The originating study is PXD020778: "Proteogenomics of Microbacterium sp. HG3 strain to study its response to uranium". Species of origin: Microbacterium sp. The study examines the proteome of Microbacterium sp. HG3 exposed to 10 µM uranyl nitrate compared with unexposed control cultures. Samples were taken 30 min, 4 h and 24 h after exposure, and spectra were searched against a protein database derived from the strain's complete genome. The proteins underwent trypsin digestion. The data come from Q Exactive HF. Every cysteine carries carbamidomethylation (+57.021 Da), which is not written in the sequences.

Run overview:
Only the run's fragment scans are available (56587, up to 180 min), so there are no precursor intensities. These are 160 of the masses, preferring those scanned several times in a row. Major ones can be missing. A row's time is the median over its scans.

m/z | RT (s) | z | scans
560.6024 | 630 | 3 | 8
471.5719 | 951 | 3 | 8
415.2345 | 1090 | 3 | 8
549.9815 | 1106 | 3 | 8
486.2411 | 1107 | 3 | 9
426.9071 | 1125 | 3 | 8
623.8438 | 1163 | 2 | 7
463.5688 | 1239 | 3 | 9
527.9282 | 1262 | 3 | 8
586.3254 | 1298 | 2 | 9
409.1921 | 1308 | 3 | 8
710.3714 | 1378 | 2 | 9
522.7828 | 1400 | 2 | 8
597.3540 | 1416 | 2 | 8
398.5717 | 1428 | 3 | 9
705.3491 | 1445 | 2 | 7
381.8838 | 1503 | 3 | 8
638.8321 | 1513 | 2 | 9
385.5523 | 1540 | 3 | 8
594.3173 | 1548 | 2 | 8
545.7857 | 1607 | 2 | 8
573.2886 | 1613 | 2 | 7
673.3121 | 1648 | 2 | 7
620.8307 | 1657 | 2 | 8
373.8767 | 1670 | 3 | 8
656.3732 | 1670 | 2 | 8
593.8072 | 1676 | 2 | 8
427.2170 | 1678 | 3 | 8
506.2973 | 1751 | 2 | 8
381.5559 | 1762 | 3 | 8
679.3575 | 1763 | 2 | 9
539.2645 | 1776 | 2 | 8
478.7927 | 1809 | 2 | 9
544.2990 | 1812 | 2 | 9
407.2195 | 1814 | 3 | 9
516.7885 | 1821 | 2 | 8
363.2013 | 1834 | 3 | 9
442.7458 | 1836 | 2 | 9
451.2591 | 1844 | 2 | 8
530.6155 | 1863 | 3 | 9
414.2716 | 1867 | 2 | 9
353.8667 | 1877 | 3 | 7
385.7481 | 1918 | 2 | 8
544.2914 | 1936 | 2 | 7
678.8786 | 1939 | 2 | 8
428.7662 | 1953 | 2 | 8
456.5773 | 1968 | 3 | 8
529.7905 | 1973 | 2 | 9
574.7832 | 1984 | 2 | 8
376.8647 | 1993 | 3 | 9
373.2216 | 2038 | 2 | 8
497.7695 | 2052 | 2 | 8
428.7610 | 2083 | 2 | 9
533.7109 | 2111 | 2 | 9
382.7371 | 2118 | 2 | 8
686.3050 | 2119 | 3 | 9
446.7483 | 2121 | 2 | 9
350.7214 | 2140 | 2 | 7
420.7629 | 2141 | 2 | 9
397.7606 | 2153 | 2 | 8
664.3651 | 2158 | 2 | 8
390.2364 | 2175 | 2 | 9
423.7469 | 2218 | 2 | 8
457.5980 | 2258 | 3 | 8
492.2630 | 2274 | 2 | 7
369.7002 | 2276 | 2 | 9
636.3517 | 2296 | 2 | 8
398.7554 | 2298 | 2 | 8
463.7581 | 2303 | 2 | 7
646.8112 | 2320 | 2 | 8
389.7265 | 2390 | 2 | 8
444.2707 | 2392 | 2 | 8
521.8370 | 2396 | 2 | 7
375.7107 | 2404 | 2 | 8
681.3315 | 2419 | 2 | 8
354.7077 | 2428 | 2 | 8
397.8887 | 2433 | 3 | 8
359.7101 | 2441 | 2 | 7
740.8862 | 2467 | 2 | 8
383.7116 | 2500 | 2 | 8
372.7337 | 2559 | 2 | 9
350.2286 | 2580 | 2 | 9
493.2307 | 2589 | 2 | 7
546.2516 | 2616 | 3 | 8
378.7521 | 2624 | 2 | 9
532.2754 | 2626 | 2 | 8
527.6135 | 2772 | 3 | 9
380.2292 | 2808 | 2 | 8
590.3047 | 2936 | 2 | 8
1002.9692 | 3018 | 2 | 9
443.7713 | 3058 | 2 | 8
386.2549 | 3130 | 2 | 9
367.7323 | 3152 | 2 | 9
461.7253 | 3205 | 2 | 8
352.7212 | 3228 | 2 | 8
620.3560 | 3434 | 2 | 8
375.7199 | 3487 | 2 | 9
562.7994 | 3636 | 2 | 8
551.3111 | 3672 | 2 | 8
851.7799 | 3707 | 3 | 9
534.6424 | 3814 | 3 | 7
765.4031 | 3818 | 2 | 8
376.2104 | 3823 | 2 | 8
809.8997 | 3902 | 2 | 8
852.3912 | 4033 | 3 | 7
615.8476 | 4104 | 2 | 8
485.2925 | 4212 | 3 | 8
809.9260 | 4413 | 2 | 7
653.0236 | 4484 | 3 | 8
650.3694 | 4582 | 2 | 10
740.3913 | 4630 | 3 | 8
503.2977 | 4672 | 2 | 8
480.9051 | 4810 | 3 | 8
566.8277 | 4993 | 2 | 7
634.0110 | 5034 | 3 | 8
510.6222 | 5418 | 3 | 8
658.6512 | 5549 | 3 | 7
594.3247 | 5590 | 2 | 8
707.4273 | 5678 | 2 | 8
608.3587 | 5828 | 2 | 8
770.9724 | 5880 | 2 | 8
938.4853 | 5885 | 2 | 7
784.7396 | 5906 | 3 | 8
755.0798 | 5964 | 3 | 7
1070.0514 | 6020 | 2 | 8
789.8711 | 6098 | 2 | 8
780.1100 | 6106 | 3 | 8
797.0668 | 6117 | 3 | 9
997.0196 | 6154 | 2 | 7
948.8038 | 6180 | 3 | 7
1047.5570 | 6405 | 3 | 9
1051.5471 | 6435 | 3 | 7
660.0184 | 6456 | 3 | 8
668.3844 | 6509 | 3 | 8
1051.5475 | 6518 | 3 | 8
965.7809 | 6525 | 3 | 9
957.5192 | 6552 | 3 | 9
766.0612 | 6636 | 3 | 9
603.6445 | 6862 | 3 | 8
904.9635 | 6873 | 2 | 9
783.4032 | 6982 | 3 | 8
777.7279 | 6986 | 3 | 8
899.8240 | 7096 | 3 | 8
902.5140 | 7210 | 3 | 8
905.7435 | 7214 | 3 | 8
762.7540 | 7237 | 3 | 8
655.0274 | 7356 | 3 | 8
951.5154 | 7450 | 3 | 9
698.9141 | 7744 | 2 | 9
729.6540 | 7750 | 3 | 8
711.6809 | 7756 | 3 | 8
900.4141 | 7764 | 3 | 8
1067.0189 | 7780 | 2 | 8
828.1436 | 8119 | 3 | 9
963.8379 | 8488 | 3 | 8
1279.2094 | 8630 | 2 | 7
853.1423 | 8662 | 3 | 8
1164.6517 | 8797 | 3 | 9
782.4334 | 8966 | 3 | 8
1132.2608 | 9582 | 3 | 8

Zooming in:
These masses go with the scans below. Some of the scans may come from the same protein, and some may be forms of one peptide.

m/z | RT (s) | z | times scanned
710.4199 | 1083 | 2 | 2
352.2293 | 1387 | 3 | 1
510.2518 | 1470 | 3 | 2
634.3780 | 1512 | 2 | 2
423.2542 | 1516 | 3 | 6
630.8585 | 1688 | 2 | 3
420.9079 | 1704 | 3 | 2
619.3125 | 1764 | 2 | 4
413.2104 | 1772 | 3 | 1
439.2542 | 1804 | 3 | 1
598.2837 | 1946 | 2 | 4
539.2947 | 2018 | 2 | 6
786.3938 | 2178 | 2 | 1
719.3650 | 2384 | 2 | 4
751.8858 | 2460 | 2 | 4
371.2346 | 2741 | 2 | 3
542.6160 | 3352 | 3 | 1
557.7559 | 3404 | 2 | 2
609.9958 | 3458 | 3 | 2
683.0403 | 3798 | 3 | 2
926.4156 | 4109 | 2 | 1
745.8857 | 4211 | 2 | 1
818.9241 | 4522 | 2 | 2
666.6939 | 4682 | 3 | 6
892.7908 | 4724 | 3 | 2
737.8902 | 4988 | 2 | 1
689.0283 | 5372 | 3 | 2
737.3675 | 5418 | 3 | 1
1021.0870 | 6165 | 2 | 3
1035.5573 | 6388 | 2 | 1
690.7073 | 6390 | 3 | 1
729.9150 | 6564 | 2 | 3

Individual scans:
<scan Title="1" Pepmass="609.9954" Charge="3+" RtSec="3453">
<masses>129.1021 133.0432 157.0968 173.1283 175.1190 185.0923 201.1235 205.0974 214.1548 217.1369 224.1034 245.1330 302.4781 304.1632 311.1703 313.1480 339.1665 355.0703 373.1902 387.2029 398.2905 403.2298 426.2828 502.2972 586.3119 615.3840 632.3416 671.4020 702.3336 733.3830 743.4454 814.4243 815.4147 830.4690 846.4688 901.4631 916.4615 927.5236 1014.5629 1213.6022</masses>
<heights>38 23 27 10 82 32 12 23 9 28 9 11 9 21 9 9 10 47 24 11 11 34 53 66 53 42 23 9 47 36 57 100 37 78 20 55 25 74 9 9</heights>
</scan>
Candidate sequences:
  RGVICLDSPSGAIVVER (99%)
Explained peaks: 129.10 int GV-CO, 133.04 immonium C(cam), 157.10 int GV, 175.12 y1, 185.09 int SP, 304.16 y2, 373.19 int VIC, 398.29 a4, 403.23 y3, 426.28 b4, 502.30 y4, 586.31 b5, 615.38 y5, 743.45 y7, 814.42 b7, 830.47 y8, 901.46 b8, 927.52 y9, 1014.56 y10, 1213.60 b12

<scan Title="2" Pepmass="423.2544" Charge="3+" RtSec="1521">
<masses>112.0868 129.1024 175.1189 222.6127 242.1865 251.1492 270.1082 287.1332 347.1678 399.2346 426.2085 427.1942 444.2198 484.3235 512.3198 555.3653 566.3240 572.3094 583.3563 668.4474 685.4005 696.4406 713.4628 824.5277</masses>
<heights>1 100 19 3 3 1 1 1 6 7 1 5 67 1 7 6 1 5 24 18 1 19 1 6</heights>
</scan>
Candidate sequences:
  RIELALKPGDR (99%)
Explained peaks: 112.09 immonium R-NH3, 175.12 y1, 222.61 y4^2, 242.19 int LK, 270.11 int PGD, 347.17 y3, 399.23 b3, 426.21 y4-H2O, 427.19 y4-NH3, 444.22 y4, 484.32 a4, 512.32 b4, 555.37 a5, 566.32 b5-NH3, 572.31 y5, 583.36 b5, 668.45 a6, 685.40 y6, 696.44 b6, 824.53 b7

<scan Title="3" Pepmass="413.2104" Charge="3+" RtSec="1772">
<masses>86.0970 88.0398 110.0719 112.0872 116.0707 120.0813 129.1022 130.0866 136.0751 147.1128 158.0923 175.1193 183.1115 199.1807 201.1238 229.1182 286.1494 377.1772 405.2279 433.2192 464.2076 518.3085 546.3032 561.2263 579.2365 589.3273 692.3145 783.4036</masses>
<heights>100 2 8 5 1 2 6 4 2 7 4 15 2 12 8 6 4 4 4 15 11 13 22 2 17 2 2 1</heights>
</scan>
Candidate sequences:
  REFIIDSSDR (99%)
Explained peaks: 86.10 immonium L/I, 88.04 immonium D, 112.09 immonium R-NH3, 120.08 immonium F, 158.09 y1-NH3, 175.12 y1, 201.12 int ID-CO, 229.12 int ID, 286.15 b2, 377.18 y3, 405.23 a3, 433.22 b3, 464.21 y4, 518.31 a4, 546.30 b4, 561.23 y5-H2O, 579.24 y5, 692.31 y6

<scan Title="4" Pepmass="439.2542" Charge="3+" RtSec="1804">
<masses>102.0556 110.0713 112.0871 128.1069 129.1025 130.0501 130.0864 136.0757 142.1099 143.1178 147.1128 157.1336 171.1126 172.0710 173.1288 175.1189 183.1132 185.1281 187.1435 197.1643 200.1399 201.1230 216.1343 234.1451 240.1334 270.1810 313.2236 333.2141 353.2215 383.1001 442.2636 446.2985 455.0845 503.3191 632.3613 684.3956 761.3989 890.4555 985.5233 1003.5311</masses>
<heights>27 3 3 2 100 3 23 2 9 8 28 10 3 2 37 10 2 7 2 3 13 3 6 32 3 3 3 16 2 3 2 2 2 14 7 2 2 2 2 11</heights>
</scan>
Candidate sequences:
  LAKLEEEGLVSK (99%)
Explained peaks: 102.06 immonium E, 129.10 y1-H2O, 130.09 y1-NH3, 143.12 int GL-CO, 147.11 y1, 157.13 a2, 171.11 int GL, 185.13 b2, 200.14 int AK, 216.13 y2-H2O, 234.15 y2, 270.18 int GLV, 313.22 b3, 333.21 y3, 442.26 int AKLE, 446.30 y4, 503.32 y5, 632.36 y6, 684.40 b6, 761.40 y7, 890.46 y8, 985.52 y9-H2O, 1003.53 y9

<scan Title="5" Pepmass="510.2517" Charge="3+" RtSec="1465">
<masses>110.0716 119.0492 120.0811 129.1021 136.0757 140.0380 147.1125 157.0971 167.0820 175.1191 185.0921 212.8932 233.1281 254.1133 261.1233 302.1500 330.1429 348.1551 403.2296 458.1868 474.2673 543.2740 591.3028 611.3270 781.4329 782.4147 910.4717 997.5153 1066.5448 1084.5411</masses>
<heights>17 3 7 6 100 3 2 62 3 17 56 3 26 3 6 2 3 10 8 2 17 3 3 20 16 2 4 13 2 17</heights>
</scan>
Candidate sequences:
  SPYPSSEGIHAVER (99%)
Explained peaks: 110.07 immonium H, 136.08 immonium Y, 157.10 a2, 167.08 b2-H2O, 175.12 y1, 185.09 b2, 233.13 int PY-CO, 261.12 int PY, 330.14 b3-H2O, 348.16 b3, 403.23 y3, 458.19 int PSSEG, 474.27 y4, 591.30 y11^2, 611.33 y5, 781.43 y7, 910.47 y8, 997.52 y9, 1084.54 y10

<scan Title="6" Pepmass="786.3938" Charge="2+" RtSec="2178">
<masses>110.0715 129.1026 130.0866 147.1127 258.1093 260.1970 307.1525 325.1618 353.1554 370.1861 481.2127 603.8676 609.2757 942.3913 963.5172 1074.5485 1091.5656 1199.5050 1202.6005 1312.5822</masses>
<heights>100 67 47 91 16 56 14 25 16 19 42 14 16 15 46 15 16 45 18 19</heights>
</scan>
Candidate sequences:
  GGTHQQGFEQELLK (99%)
Explained peaks: 110.07 immonium H, 129.10 y1-H2O, 130.09 y1-NH3, 147.11 y1, 258.11 int EQ, 260.20 y2, 325.16 a4, 353.16 b4, 481.21 b5, 609.28 b6, 942.39 b9, 963.52 y8, 1074.55 y9-NH3, 1091.57 y9, 1199.51 b11, 1202.60 y10-NH3, 1312.58 b12

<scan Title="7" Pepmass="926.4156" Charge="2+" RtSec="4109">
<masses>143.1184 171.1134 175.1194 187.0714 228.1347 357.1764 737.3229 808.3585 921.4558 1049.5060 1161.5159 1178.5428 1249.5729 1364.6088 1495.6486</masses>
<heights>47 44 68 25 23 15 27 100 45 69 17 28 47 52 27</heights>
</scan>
Candidate sequences:
  GLGEMDAEQLANTTMDR (99%)
Explained peaks: 143.12 a2, 171.11 b2, 175.12 y1, 187.07 int GE, 228.13 b3, 357.18 b4, 737.32 y6, 808.36 y7, 921.46 y8, 1049.51 y9, 1161.52 y10-NH3, 1178.54 y10, 1249.57 y11, 1364.61 y12, 1495.65 y13

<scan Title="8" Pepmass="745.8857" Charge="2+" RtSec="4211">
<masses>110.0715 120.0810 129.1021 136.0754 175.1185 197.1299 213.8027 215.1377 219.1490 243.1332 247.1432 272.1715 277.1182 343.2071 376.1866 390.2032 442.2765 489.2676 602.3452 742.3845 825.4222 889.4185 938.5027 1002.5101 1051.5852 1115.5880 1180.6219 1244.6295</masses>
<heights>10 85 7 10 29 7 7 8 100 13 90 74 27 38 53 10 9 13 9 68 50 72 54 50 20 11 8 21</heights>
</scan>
Candidate sequences:
  VFELLM(ox)GNEVAPR (99%)
Explained peaks: 120.08 immonium F, 175.12 y1, 215.14 int EL-CO, 219.15 a2, 243.13 int EL, 247.14 b2, 272.17 y2, 277.12 int FE, 343.21 y3, 376.19 b3, 390.20 int FEL, 442.28 y4, 489.27 b4, 742.38 y7, 825.42 y8-CH4SO, 889.42 y8, 938.50 y9-CH4SO, 1002.51 y9, 1051.59 y10-CH4SO, 1115.59 y10, 1244.63 y11

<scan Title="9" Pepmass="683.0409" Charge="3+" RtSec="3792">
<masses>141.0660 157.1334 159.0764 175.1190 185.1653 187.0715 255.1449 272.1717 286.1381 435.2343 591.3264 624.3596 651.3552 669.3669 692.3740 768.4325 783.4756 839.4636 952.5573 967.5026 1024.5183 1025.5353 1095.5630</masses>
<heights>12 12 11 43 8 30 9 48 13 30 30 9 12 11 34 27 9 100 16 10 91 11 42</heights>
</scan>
Candidate sequences:
  TRVPAGSVALAGQFTGVYPR (99%)
Explained peaks: 141.07 int TG-H2O, 159.08 int TG, 175.12 y1, 255.14 y2-NH3, 272.17 y2, 435.23 y3, 591.33 y5, 651.36 b7-H2O, 669.37 b7, 692.37 y6, 768.43 b8, 839.46 b9, 952.56 b10, 967.50 y8, 1024.52 y9, 1095.56 y10

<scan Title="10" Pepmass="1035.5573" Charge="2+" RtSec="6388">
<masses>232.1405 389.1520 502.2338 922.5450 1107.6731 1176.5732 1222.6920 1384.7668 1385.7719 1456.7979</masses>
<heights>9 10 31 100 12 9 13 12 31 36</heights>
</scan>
Candidate sequences:
  IADMAIAYDALPPQIAALGR (60%)
Explained peaks: 232.14 y2, 389.15 int ADMA, 502.23 b5, 922.55 y9, 1384.77 y13

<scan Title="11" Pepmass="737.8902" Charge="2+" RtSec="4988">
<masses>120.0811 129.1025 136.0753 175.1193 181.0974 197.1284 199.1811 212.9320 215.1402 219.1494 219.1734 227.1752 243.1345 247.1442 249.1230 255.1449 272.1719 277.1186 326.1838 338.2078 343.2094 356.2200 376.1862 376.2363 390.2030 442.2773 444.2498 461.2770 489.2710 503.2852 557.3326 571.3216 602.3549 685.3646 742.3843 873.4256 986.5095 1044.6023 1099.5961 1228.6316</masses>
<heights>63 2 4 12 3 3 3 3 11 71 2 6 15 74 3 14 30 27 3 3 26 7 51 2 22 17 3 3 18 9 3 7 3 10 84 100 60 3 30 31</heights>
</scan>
Compared with scan 8, this peptide measures about 15.99 Da lighter. The peaks in common include that scan's b2, b3, b4, y1, y2, y3, y4 and y7. Moved by the same mass: scan 8's y8 to 873.43, y9 to 986.51, y10 to 1099.60, y11 to 1228.63.
Candidate sequences:
  VFELLMGNEVAPR (99%)
Explained peaks: 120.08 immonium F, 175.12 y1, 199.18 int LL-CO, 215.14 int EL-CO, 219.15 a2, 227.18 int LL, 243.13 int EL, 247.14 b2, 249.12 int FE-CO, 255.14 y2-NH3, 272.17 y2, 277.12 int FE, 326.18 y3-NH3, 338.21 int ELL-H2O, 343.21 y3, 356.22 int ELL, 376.19 b3, 390.20 int FEL, 442.28 y4, 461.28 a4, 489.27 b4, 503.29 int FELL, 571.32 y5, 602.35 b5, 685.36 y6, 742.38 y7, 873.43 y8, 986.51 y9, 1099.60 y10, 1228.63 y11

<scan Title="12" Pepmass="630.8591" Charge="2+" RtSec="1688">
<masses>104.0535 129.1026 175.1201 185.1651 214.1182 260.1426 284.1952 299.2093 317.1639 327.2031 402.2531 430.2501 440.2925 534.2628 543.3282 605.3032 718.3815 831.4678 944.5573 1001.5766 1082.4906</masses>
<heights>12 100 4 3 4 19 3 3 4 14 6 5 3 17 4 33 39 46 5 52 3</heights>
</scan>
Candidate sequences:
  MKGIILAGGSGTR (99%)
Explained peaks: 104.05 immonium M, 175.12 y1, 260.14 b2, 284.20 int GII, 299.21 int KGI, 317.16 b3, 402.25 a4, 430.25 b4, 534.26 y6, 543.33 b5, 605.30 y7, 718.38 y8, 831.47 y9, 944.56 y10, 1001.58 y11

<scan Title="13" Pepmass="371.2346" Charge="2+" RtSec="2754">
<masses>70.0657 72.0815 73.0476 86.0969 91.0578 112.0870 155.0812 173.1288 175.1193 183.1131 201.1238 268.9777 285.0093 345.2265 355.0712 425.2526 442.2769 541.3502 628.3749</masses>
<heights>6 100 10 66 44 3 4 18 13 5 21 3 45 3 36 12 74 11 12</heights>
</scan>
Candidate sequences:
  LSVPGLR (99%)
Explained peaks: 70.07 immonium P, 72.08 immonium V, 86.10 immonium L/I, 112.09 immonium R-NH3, 155.08 int PG, 173.13 a2, 175.12 y1, 183.11 b2-H2O, 201.12 b2, 345.23 y3, 425.25 y4-NH3, 442.28 y4, 541.35 y5, 628.37 y6

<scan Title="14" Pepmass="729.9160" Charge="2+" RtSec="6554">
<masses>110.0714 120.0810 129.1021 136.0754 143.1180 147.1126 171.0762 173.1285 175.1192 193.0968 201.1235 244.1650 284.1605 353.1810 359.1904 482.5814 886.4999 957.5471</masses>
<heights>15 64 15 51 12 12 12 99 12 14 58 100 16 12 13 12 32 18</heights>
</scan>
Candidate sequences:
  SITSLAIMGLLDPK (90%)
Explained peaks: 129.10 y1-H2O, 147.11 y1, 173.13 a2, 201.12 b2, 244.17 y2, 284.16 b3-H2O, 359.19 y3, 886.50 y8, 957.55 y9

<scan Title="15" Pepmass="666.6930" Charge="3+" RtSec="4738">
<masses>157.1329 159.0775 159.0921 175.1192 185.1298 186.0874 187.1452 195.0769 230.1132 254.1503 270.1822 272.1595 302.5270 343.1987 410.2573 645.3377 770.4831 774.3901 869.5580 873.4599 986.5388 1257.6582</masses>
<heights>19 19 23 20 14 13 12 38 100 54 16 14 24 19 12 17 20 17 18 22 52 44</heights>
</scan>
Candidate sequences:
  TQIGVLEDGVLVEHYVAR (90%)
Explained peaks: 175.12 y1, 230.11 b2, 270.18 int IGV, 343.20 b3, 645.34 y5, 774.39 y6, 873.46 y7, 986.54 y8, 1257.66 y11

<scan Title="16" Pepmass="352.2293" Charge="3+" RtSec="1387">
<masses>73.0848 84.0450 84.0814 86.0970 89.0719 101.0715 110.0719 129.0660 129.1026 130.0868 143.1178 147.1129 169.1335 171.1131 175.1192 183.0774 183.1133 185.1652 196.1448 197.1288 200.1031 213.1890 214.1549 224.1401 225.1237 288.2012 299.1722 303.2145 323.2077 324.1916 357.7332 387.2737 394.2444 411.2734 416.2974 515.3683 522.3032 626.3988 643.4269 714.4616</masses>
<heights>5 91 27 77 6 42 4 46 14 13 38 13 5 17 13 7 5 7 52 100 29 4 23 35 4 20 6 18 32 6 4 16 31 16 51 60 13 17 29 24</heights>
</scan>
Candidate sequences:
  QIVAQVIRK (50%)
  QIVAQVLRK (50%)
Leucine and isoleucine cannot be told apart here.
Explained peaks, assuming the first: 84.05 immonium Q-NH3, 84.08 immonium K-NH3, 86.10 immonium L/I, 101.07 a1, 129.10 y1-H2O, 130.09 y1-NH3, 143.12 int VA-CO, 147.11 y1, 171.11 int VA, 200.10 int AQ, 214.15 a2, 224.14 b2-H2O, 225.12 b2-NH3, 299.17 int VAQ, 303.21 y2, 323.21 b3-H2O, 324.19 b3-NH3, 357.73 y6^2, 394.24 b4-H2O, 416.30 y3, 515.37 y4, 522.30 b5-H2O, 626.40 y5-NH3, 643.43 y5, 714.46 y6

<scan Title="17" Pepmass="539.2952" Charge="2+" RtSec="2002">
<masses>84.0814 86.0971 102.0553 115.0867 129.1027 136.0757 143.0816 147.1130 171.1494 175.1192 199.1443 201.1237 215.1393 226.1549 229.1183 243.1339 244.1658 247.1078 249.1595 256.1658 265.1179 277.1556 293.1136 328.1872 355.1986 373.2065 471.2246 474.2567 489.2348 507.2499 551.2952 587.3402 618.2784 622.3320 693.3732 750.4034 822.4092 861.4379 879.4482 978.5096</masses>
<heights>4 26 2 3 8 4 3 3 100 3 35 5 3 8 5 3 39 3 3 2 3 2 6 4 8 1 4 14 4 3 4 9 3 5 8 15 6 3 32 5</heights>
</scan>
Candidate sequences:
  VVEYITEPK (99%)
Explained peaks: 84.08 immonium K-NH3, 86.10 immonium L/I, 102.06 immonium E, 129.10 y1-H2O, 136.08 immonium Y, 147.11 y1, 171.15 a2, 199.14 b2, 215.14 int IT, 226.15 y2-H2O, 229.12 y4-NH3^2, 244.17 y2, 249.16 int YI-CO, 265.12 int EY-CO, 277.16 int YI, 293.11 int EY, 328.19 b3, 355.20 y3-H2O, 373.21 y3, 474.26 y4, 587.34 y5, 750.40 y6, 861.44 y7-H2O, 879.45 y7, 978.51 y8

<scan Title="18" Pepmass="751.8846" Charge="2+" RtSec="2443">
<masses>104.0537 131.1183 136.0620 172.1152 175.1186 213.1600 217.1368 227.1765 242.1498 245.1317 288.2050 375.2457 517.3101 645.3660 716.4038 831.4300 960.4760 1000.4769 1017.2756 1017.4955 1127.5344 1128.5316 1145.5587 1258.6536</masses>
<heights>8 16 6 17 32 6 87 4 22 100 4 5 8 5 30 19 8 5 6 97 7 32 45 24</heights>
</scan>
Candidate sequences:
  MLIQGEDAQQTIR (99%)
Explained peaks: 104.05 immonium M, 175.12 y1, 217.14 a2, 227.18 int LI, 242.15 int IQ, 245.13 b2, 288.21 y2, 517.31 y4, 645.37 y5, 716.40 y6, 831.43 y7, 960.48 y8, 1000.48 y9-NH3, 1017.50 y9, 1127.53 y10-H2O, 1128.53 y10-NH3, 1145.56 y10, 1258.65 y11

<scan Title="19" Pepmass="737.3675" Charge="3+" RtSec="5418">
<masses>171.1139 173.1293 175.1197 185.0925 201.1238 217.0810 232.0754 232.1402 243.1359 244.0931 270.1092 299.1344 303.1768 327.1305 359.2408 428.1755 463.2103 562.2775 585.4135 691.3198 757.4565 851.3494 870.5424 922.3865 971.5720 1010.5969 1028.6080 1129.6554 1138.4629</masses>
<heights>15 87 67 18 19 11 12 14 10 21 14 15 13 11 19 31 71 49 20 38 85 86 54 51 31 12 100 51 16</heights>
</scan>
Candidate sequences:
  KLGLGLLETFSEACEVCAGR (90%)
Explained peaks: 175.12 y1, 232.14 y2, 303.18 y3, 463.21 y4, 562.28 y5, 691.32 y6, 851.35 y7, 922.39 y8, 1138.46 y10
Probable second peptide in the scan: GDATTGTLGDILALR [z=2] - 244.09 b3, 359.24 y3, 757.46 y7, 870.54 y8, 1028.61 y10, 1129.66 y11

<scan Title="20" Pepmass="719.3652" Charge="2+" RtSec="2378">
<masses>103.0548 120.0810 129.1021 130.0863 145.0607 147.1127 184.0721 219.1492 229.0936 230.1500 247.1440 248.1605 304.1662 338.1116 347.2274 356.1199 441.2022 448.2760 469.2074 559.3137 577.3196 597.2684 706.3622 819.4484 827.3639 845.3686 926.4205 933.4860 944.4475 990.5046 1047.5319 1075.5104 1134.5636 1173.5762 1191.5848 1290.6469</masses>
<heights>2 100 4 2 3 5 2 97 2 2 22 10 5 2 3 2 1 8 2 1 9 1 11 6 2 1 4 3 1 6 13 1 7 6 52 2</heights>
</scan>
Candidate sequences:
  FVGSGGNLEETVTK (99%)
Explained peaks: 120.08 immonium F, 129.10 y1-H2O, 130.09 y1-NH3, 145.06 int GS, 147.11 y1, 219.15 a2, 229.09 int GGN, 230.15 y2-H2O, 247.14 b2, 248.16 y2, 304.17 b3, 347.23 y3, 448.28 y4, 559.31 y5-H2O, 577.32 y5, 706.36 y6, 819.45 y7, 933.49 y8, 990.50 y9, 1047.53 y10, 1134.56 y11, 1173.58 y12-H2O, 1191.58 y12, 1290.65 y13

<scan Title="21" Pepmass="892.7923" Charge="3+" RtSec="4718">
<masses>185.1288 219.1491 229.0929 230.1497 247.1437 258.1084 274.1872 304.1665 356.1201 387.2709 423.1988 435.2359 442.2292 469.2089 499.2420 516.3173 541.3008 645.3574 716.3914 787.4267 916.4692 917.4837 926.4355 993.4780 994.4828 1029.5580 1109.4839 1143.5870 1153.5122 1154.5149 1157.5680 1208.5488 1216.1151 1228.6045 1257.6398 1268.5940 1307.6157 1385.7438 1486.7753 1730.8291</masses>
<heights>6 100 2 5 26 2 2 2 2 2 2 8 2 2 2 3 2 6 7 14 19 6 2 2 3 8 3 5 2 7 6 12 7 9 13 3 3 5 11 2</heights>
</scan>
Relative to scan 20, this peptide measures about 1238.64 Da heavier. The peaks in common include scan 20's b2 and b3. Shifted by that mass: scan 20's y1 to 1385.74 (y12 here), y2 to 1486.78 (y13 here).
Candidate sequences:
  FVGSGGNLEETVTKNNLEAAEEIVR (99%)
Explained peaks: 219.15 a2, 229.09 int NN, 230.15 int TK, 247.14 b2, 274.19 y2, 304.17 b3, 387.27 y3, 516.32 y4, 645.36 y5, 716.39 y6, 787.43 y7, 916.47 y8, 1029.56 y9, 1143.59 y10, 1257.64 y11, 1385.74 y12, 1486.78 y13

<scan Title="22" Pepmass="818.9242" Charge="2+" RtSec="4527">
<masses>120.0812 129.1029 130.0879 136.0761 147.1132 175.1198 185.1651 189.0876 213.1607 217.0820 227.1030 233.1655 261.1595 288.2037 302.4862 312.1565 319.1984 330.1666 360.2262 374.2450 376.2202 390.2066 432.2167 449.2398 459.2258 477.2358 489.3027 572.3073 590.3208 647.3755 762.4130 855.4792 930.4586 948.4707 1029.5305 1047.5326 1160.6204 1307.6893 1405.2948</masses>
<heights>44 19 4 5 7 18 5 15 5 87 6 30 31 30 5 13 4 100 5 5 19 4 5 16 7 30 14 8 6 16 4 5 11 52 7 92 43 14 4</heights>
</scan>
Candidate sequences:
  SELFIVEGDSALGTAK (99%)
Explained peaks: 120.08 immonium F, 129.10 y1-H2O, 130.09 y1-NH3, 147.11 y1, 185.17 int IV-CO, 189.09 a2, 213.16 int IV, 217.08 b2, 233.17 int LF-CO, 261.16 int LF, 312.16 b3-H2O, 319.20 y3, 330.17 b3, 360.23 int FIV, 374.25 int LFI, 376.22 y4, 390.21 int ELF, 449.24 a4, 459.23 b4-H2O, 477.24 b4, 489.30 y5, 572.31 b5-H2O, 590.32 b5, 647.38 y7, 930.46 y10-H2O, 948.47 y10, 1029.53 y11-H2O, 1047.53 y11, 1160.62 y12, 1307.69 y13

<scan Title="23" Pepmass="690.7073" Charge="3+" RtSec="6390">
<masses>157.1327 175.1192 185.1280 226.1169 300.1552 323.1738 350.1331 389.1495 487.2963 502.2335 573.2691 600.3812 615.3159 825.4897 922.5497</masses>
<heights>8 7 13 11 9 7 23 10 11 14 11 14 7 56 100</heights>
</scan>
Candidate sequences:
  IADMAIAYDALPPQIAALGR (90%)
Explained peaks: 157.13 a2, 175.12 y1, 185.13 b2, 226.12 int PQ, 300.16 b3, 350.13 int AYD, 389.15 int ADMA, 487.30 y5, 502.23 b5, 600.38 y6, 615.32 b6, 825.49 y8, 922.55 y9

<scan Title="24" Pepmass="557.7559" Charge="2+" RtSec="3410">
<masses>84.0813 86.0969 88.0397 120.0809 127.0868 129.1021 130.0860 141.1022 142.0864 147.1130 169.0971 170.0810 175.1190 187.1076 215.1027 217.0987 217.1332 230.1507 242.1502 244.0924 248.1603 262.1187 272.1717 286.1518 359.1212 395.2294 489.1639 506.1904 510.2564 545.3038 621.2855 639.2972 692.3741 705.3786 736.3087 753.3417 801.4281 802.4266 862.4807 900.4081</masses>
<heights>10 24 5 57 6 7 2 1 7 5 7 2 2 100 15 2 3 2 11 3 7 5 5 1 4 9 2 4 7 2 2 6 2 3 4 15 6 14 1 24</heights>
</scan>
Candidate sequences:
  DVFNEDFTK (99%)
Explained peaks: 84.08 immonium K-NH3, 88.04 a1, 120.08 immonium F, 129.10 y1-H2O, 130.09 y1-NH3, 147.11 y1, 187.11 a2, 215.10 b2, 230.15 y2-H2O, 244.09 int NE, 248.16 y2, 262.12 int FN, 359.12 int NED, 395.23 y3, 506.19 int FNED, 510.26 y4, 621.29 y5-H2O, 639.30 y5, 736.31 y6-NH3, 753.34 y6, 900.41 y7

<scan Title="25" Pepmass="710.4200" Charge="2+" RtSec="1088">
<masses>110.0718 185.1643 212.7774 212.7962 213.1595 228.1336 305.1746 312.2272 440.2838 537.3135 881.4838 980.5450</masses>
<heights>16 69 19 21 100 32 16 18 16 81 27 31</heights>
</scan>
Candidate sequences:
  VLVQVTKDPVGHK (90%)
Explained peaks: 110.07 immonium H, 185.16 a2, 213.16 b2, 228.13 int VQ, 312.23 b3, 440.28 b4, 537.31 y5, 881.48 y8, 980.55 y9

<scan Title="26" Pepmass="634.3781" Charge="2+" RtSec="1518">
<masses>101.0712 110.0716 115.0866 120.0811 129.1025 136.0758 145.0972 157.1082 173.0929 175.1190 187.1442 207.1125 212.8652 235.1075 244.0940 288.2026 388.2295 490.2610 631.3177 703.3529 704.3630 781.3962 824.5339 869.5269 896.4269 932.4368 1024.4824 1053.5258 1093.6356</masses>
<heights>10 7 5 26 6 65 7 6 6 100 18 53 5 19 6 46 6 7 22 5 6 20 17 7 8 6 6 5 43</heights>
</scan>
Candidate sequences:
  RIELALKPGDR (90%)
Explained peaks: 157.11 y1-H2O, 175.12 y1, 824.53 b7, 869.53 y8, 1093.64 b10

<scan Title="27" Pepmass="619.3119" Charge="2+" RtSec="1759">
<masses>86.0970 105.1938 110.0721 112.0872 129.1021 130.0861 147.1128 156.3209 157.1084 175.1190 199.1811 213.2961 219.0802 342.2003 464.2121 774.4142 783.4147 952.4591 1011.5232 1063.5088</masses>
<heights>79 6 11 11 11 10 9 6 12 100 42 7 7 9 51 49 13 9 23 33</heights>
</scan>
Candidate sequences:
  REFIIDSSDR (90%)
Explained peaks: 86.10 immonium L/I, 112.09 immonium R-NH3, 157.11 y1-H2O, 175.12 y1, 342.20 int IID, 464.21 y4, 774.41 b6, 952.46 y8, 1063.51 b9

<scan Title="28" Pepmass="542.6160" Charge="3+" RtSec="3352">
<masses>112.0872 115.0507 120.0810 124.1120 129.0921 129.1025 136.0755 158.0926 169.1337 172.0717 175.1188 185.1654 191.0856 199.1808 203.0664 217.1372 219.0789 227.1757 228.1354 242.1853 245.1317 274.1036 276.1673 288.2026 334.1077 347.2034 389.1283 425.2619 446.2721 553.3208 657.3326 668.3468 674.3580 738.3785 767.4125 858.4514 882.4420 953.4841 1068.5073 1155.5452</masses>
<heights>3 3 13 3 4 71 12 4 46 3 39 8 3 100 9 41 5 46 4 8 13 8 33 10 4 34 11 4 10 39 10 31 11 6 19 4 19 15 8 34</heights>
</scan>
Candidate sequences:
  IILMSDADVDGAHIR (99%)
Explained peaks: 112.09 immonium R-NH3, 158.09 y1-NH3, 175.12 y1, 191.09 int MS-CO, 199.18 a2, 203.07 int SD, 217.14 int LM-CO, 219.08 int MS, 227.18 b2, 245.13 int LM, 274.10 int SDA, 288.20 y2, 334.11 int MSD, 389.13 int SDAD, 425.26 y3, 553.32 y5, 668.35 y6, 767.41 y7, 882.44 y8, 953.48 y9, 1068.51 y10, 1155.55 y11

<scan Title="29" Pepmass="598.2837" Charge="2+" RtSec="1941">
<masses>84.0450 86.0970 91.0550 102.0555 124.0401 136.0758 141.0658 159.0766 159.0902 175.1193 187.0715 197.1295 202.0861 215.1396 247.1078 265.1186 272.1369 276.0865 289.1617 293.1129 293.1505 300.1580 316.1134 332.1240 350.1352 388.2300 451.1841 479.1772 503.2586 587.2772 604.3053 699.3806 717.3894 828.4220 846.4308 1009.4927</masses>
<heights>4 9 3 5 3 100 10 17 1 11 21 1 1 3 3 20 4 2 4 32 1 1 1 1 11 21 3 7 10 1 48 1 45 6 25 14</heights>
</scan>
Candidate sequences:
  GEYEITDVNR (99%)
Explained peaks: 84.05 immonium E-H2O, 86.10 immonium L/I, 102.06 immonium E, 136.08 immonium Y, 159.08 a2, 175.12 y1, 187.07 b2, 197.13 int IT-H2O, 215.14 int IT, 265.12 int EY-CO, 272.14 y2-NH3, 289.16 y2, 293.11 int EY, 332.12 b3-H2O, 350.14 b3, 388.23 y3, 451.18 a4, 479.18 b4, 503.26 y4, 587.28 y5-NH3, 604.31 y5, 699.38 y6-H2O, 717.39 y6, 828.42 y7-H2O, 846.43 y7, 1009.49 y8

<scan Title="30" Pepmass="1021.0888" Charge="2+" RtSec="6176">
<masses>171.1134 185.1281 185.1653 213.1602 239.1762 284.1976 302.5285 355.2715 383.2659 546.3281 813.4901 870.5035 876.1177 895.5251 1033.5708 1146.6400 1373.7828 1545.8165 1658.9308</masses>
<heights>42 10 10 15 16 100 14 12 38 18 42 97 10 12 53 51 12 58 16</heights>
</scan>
Candidate sequences:
  VALVLGDNLLYGPGLGTQLK (99%)
Explained peaks: 171.11 b2, 185.13 int AL, 185.17 int LV-CO, 213.16 int LV, 284.20 b3, 355.27 a4, 383.27 b4, 546.33 y5, 813.49 y8, 870.50 y9, 895.53 b9, 1033.57 y10, 1146.64 y11, 1373.78 y13, 1545.82 y15, 1658.93 y16

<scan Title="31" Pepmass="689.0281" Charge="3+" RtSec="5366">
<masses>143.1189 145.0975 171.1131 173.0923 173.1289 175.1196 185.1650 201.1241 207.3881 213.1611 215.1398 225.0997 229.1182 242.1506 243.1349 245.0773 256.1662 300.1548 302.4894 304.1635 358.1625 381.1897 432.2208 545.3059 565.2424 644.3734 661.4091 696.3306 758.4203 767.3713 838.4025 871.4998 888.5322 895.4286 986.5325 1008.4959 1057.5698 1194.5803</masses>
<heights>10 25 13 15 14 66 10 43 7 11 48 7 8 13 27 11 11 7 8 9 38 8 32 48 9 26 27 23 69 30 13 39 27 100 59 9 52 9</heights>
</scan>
Candidate sequences:
  SHGVSDLAAGLADLNVLQER (99%)
Explained peaks: 143.12 int GL-CO, 171.11 int GL, 175.12 y1, 185.17 int VL-CO, 201.12 int DL-CO, 213.16 int VL, 225.10 b2, 229.12 int DL, 242.15 int LQ, 256.17 int LAA, 300.15 int DLA, 304.16 y2, 381.19 b4, 432.22 y3, 545.31 y4, 565.24 b6-H2O, 644.37 y5, 696.33 b7, 758.42 y6, 767.37 b8, 838.40 b9, 871.50 y7, 895.43 b10, 986.53 y8, 1057.57 y9, 1194.58 b13

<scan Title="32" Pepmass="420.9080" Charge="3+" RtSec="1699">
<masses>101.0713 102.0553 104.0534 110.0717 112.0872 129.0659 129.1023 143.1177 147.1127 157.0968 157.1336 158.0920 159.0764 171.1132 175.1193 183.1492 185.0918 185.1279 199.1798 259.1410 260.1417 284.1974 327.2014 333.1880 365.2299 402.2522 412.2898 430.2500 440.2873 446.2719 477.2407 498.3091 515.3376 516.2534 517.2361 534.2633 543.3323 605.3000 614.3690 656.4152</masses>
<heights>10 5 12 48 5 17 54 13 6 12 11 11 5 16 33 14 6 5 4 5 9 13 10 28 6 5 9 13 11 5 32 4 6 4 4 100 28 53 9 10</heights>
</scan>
Same neutral mass as scan 12, at another charge and at about the same time. Shared peaks include scan 12's b2, b4, b5, y1, y6 and y7.
Candidate sequences:
  MKGIILAGGSGTR (98%)
Explained peaks: 101.07 int AG-CO, 104.05 immonium M, 112.09 immonium R-NH3, 129.07 int AG, 143.12 int GI-CO, 157.13 int LA-CO, 158.09 y1-NH3, 159.08 int GT, 171.11 int GI, 175.12 y1, 185.13 int LA, 259.14 y2-NH3, 260.14 b2, 284.20 int GII, 333.19 y3, 402.25 a4, 412.29 int KGII, 430.25 b4, 477.24 y5, 515.34 a5, 516.25 y6-H2O, 517.24 y6-NH3, 534.26 y6, 543.33 b5, 605.30 y7, 656.42 b6

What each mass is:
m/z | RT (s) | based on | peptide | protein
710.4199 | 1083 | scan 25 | VLVQVTKDPVGHK | Ribonuclease E (A0A4Y4B779)
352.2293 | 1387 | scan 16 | QIVAQVIRK (I or L uncertain) | DNA topoisomerase (ATP-hydrolyzing) (A0A4Y4BAE8)
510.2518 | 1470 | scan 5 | SPYPSSEGIHAVER | -
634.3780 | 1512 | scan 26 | RIELALKPGDR | Ribonuclease E (A0A4Y4B779)
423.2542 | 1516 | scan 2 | RIELALKPGDR | Ribonuclease E (A0A4Y4B779)
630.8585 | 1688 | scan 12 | MKGIILAGGSGTR | rfbA
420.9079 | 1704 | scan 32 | MKGIILAGGSGTR | rfbA
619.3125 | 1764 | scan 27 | REFIIDSSDR | DNA topoisomerase (ATP-hydrolyzing) (A0A4Y4BAE8)
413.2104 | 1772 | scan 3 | REFIIDSSDR | DNA topoisomerase (ATP-hydrolyzing) (A0A4Y4BAE8)
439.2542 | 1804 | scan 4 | LAKLEEEGLVSK | -
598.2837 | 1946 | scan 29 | GEYEITDVNR | rfbA
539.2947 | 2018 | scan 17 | VVEYITEPK | Ribonuclease E (A0A4Y4B779)
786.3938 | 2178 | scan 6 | GGTHQQGFEQELLK | DNA topoisomerase (ATP-hydrolyzing) (A0A4Y4BAE8)
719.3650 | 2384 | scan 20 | FVGSGGNLEETVTK | Ribonuclease E (A0A4Y4B779)
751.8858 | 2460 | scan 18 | MLIQGEDAQQTIR | Ribonuclease E (A0A4Y4B779)
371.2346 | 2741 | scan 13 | LSVPGLR | ABC transporter (A0A4Y4B0V5)
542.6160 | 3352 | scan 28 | IILMSDADVDGAHIR | DNA topoisomerase (ATP-hydrolyzing) (A0A4Y4BAE8)
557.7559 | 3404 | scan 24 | DVFNEDFTK | Ribonuclease E (A0A4Y4B779)
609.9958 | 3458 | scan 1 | RGVICLDSPSGAIVVER | -
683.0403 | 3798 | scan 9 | TRVPAGSVALAGQFTGVYPR | -
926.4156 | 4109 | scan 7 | GLGEMDAEQLANTTMDR | DNA topoisomerase (ATP-hydrolyzing) (A0A4Y4BAE8)
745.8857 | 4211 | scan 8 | VFELLM(ox)GNEVAPR | DNA topoisomerase (ATP-hydrolyzing) (A0A4Y4BAE8)
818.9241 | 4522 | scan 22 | SELFIVEGDSALGTAK | DNA topoisomerase (ATP-hydrolyzing) (A0A4Y4BAE8)
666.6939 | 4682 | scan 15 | TQIGVLEDGVLVEHYVAR | Ribonuclease E (A0A4Y4B779)
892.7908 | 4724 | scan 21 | FVGSGGNLEETVTKNNLEAAEEIVR | Ribonuclease E (A0A4Y4B779)
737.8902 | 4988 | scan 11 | VFELLMGNEVAPR | DNA topoisomerase (ATP-hydrolyzing) (A0A4Y4BAE8)
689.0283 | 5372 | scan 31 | SHGVSDLAAGLADLNVLQER | -
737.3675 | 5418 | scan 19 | KLGLGLLETFSEACEVCAGR | Ribonuclease E (A0A4Y4B779)
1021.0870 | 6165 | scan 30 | VALVLGDNLLYGPGLGTQLK | rfbA
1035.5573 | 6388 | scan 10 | IADMAIAYDALPPQIAALGR (uncertain) | -
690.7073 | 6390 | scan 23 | IADMAIAYDALPPQIAALGR | -
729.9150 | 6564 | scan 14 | SITSLAIMGLLDPK | ABC transporter (A0A4Y4B0V5)

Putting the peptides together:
- Scans 2, 15, 17, 18, 19, 20, 21, 24, 25 and 26: 9 peptides of Ribonuclease E (MLI01_09690, A0A4Y4B779, Microbacterium maritypicum). These scans cover residues 246-254, 307-324, 379-402, 508-529, 596-620 and 679-698 of its 871 residues.
- Scans 3, 6, 7, 8, 11, 16, 22, 27 and 28: 7 peptides of DNA topoisomerase (ATP-hydrolyzing) (MLI01_19720, A0A4Y4BAE8, Microbacterium maritypicum). These scans cover residues 334-347, 404-412, 479-494, 553-567, 641-657 and 676-698 of its 706 residues.
- Scans 12, 29, 30 and 32: 3 peptides of Glucose-1-phosphate thymidylyltransferase (rfbA, A0AAD3X119, Microbacterium maritypicum). These scans cover residues 1-13, 102-121 and 192-201 of its 290 residues.
- Scans 13 and 14: 2 peptides of ABC transporter (MLI01_02760, A0A4Y4B0V5, Microbacterium maritypicum). These scans cover residues 9-15 and 410-423 of its 683 residues.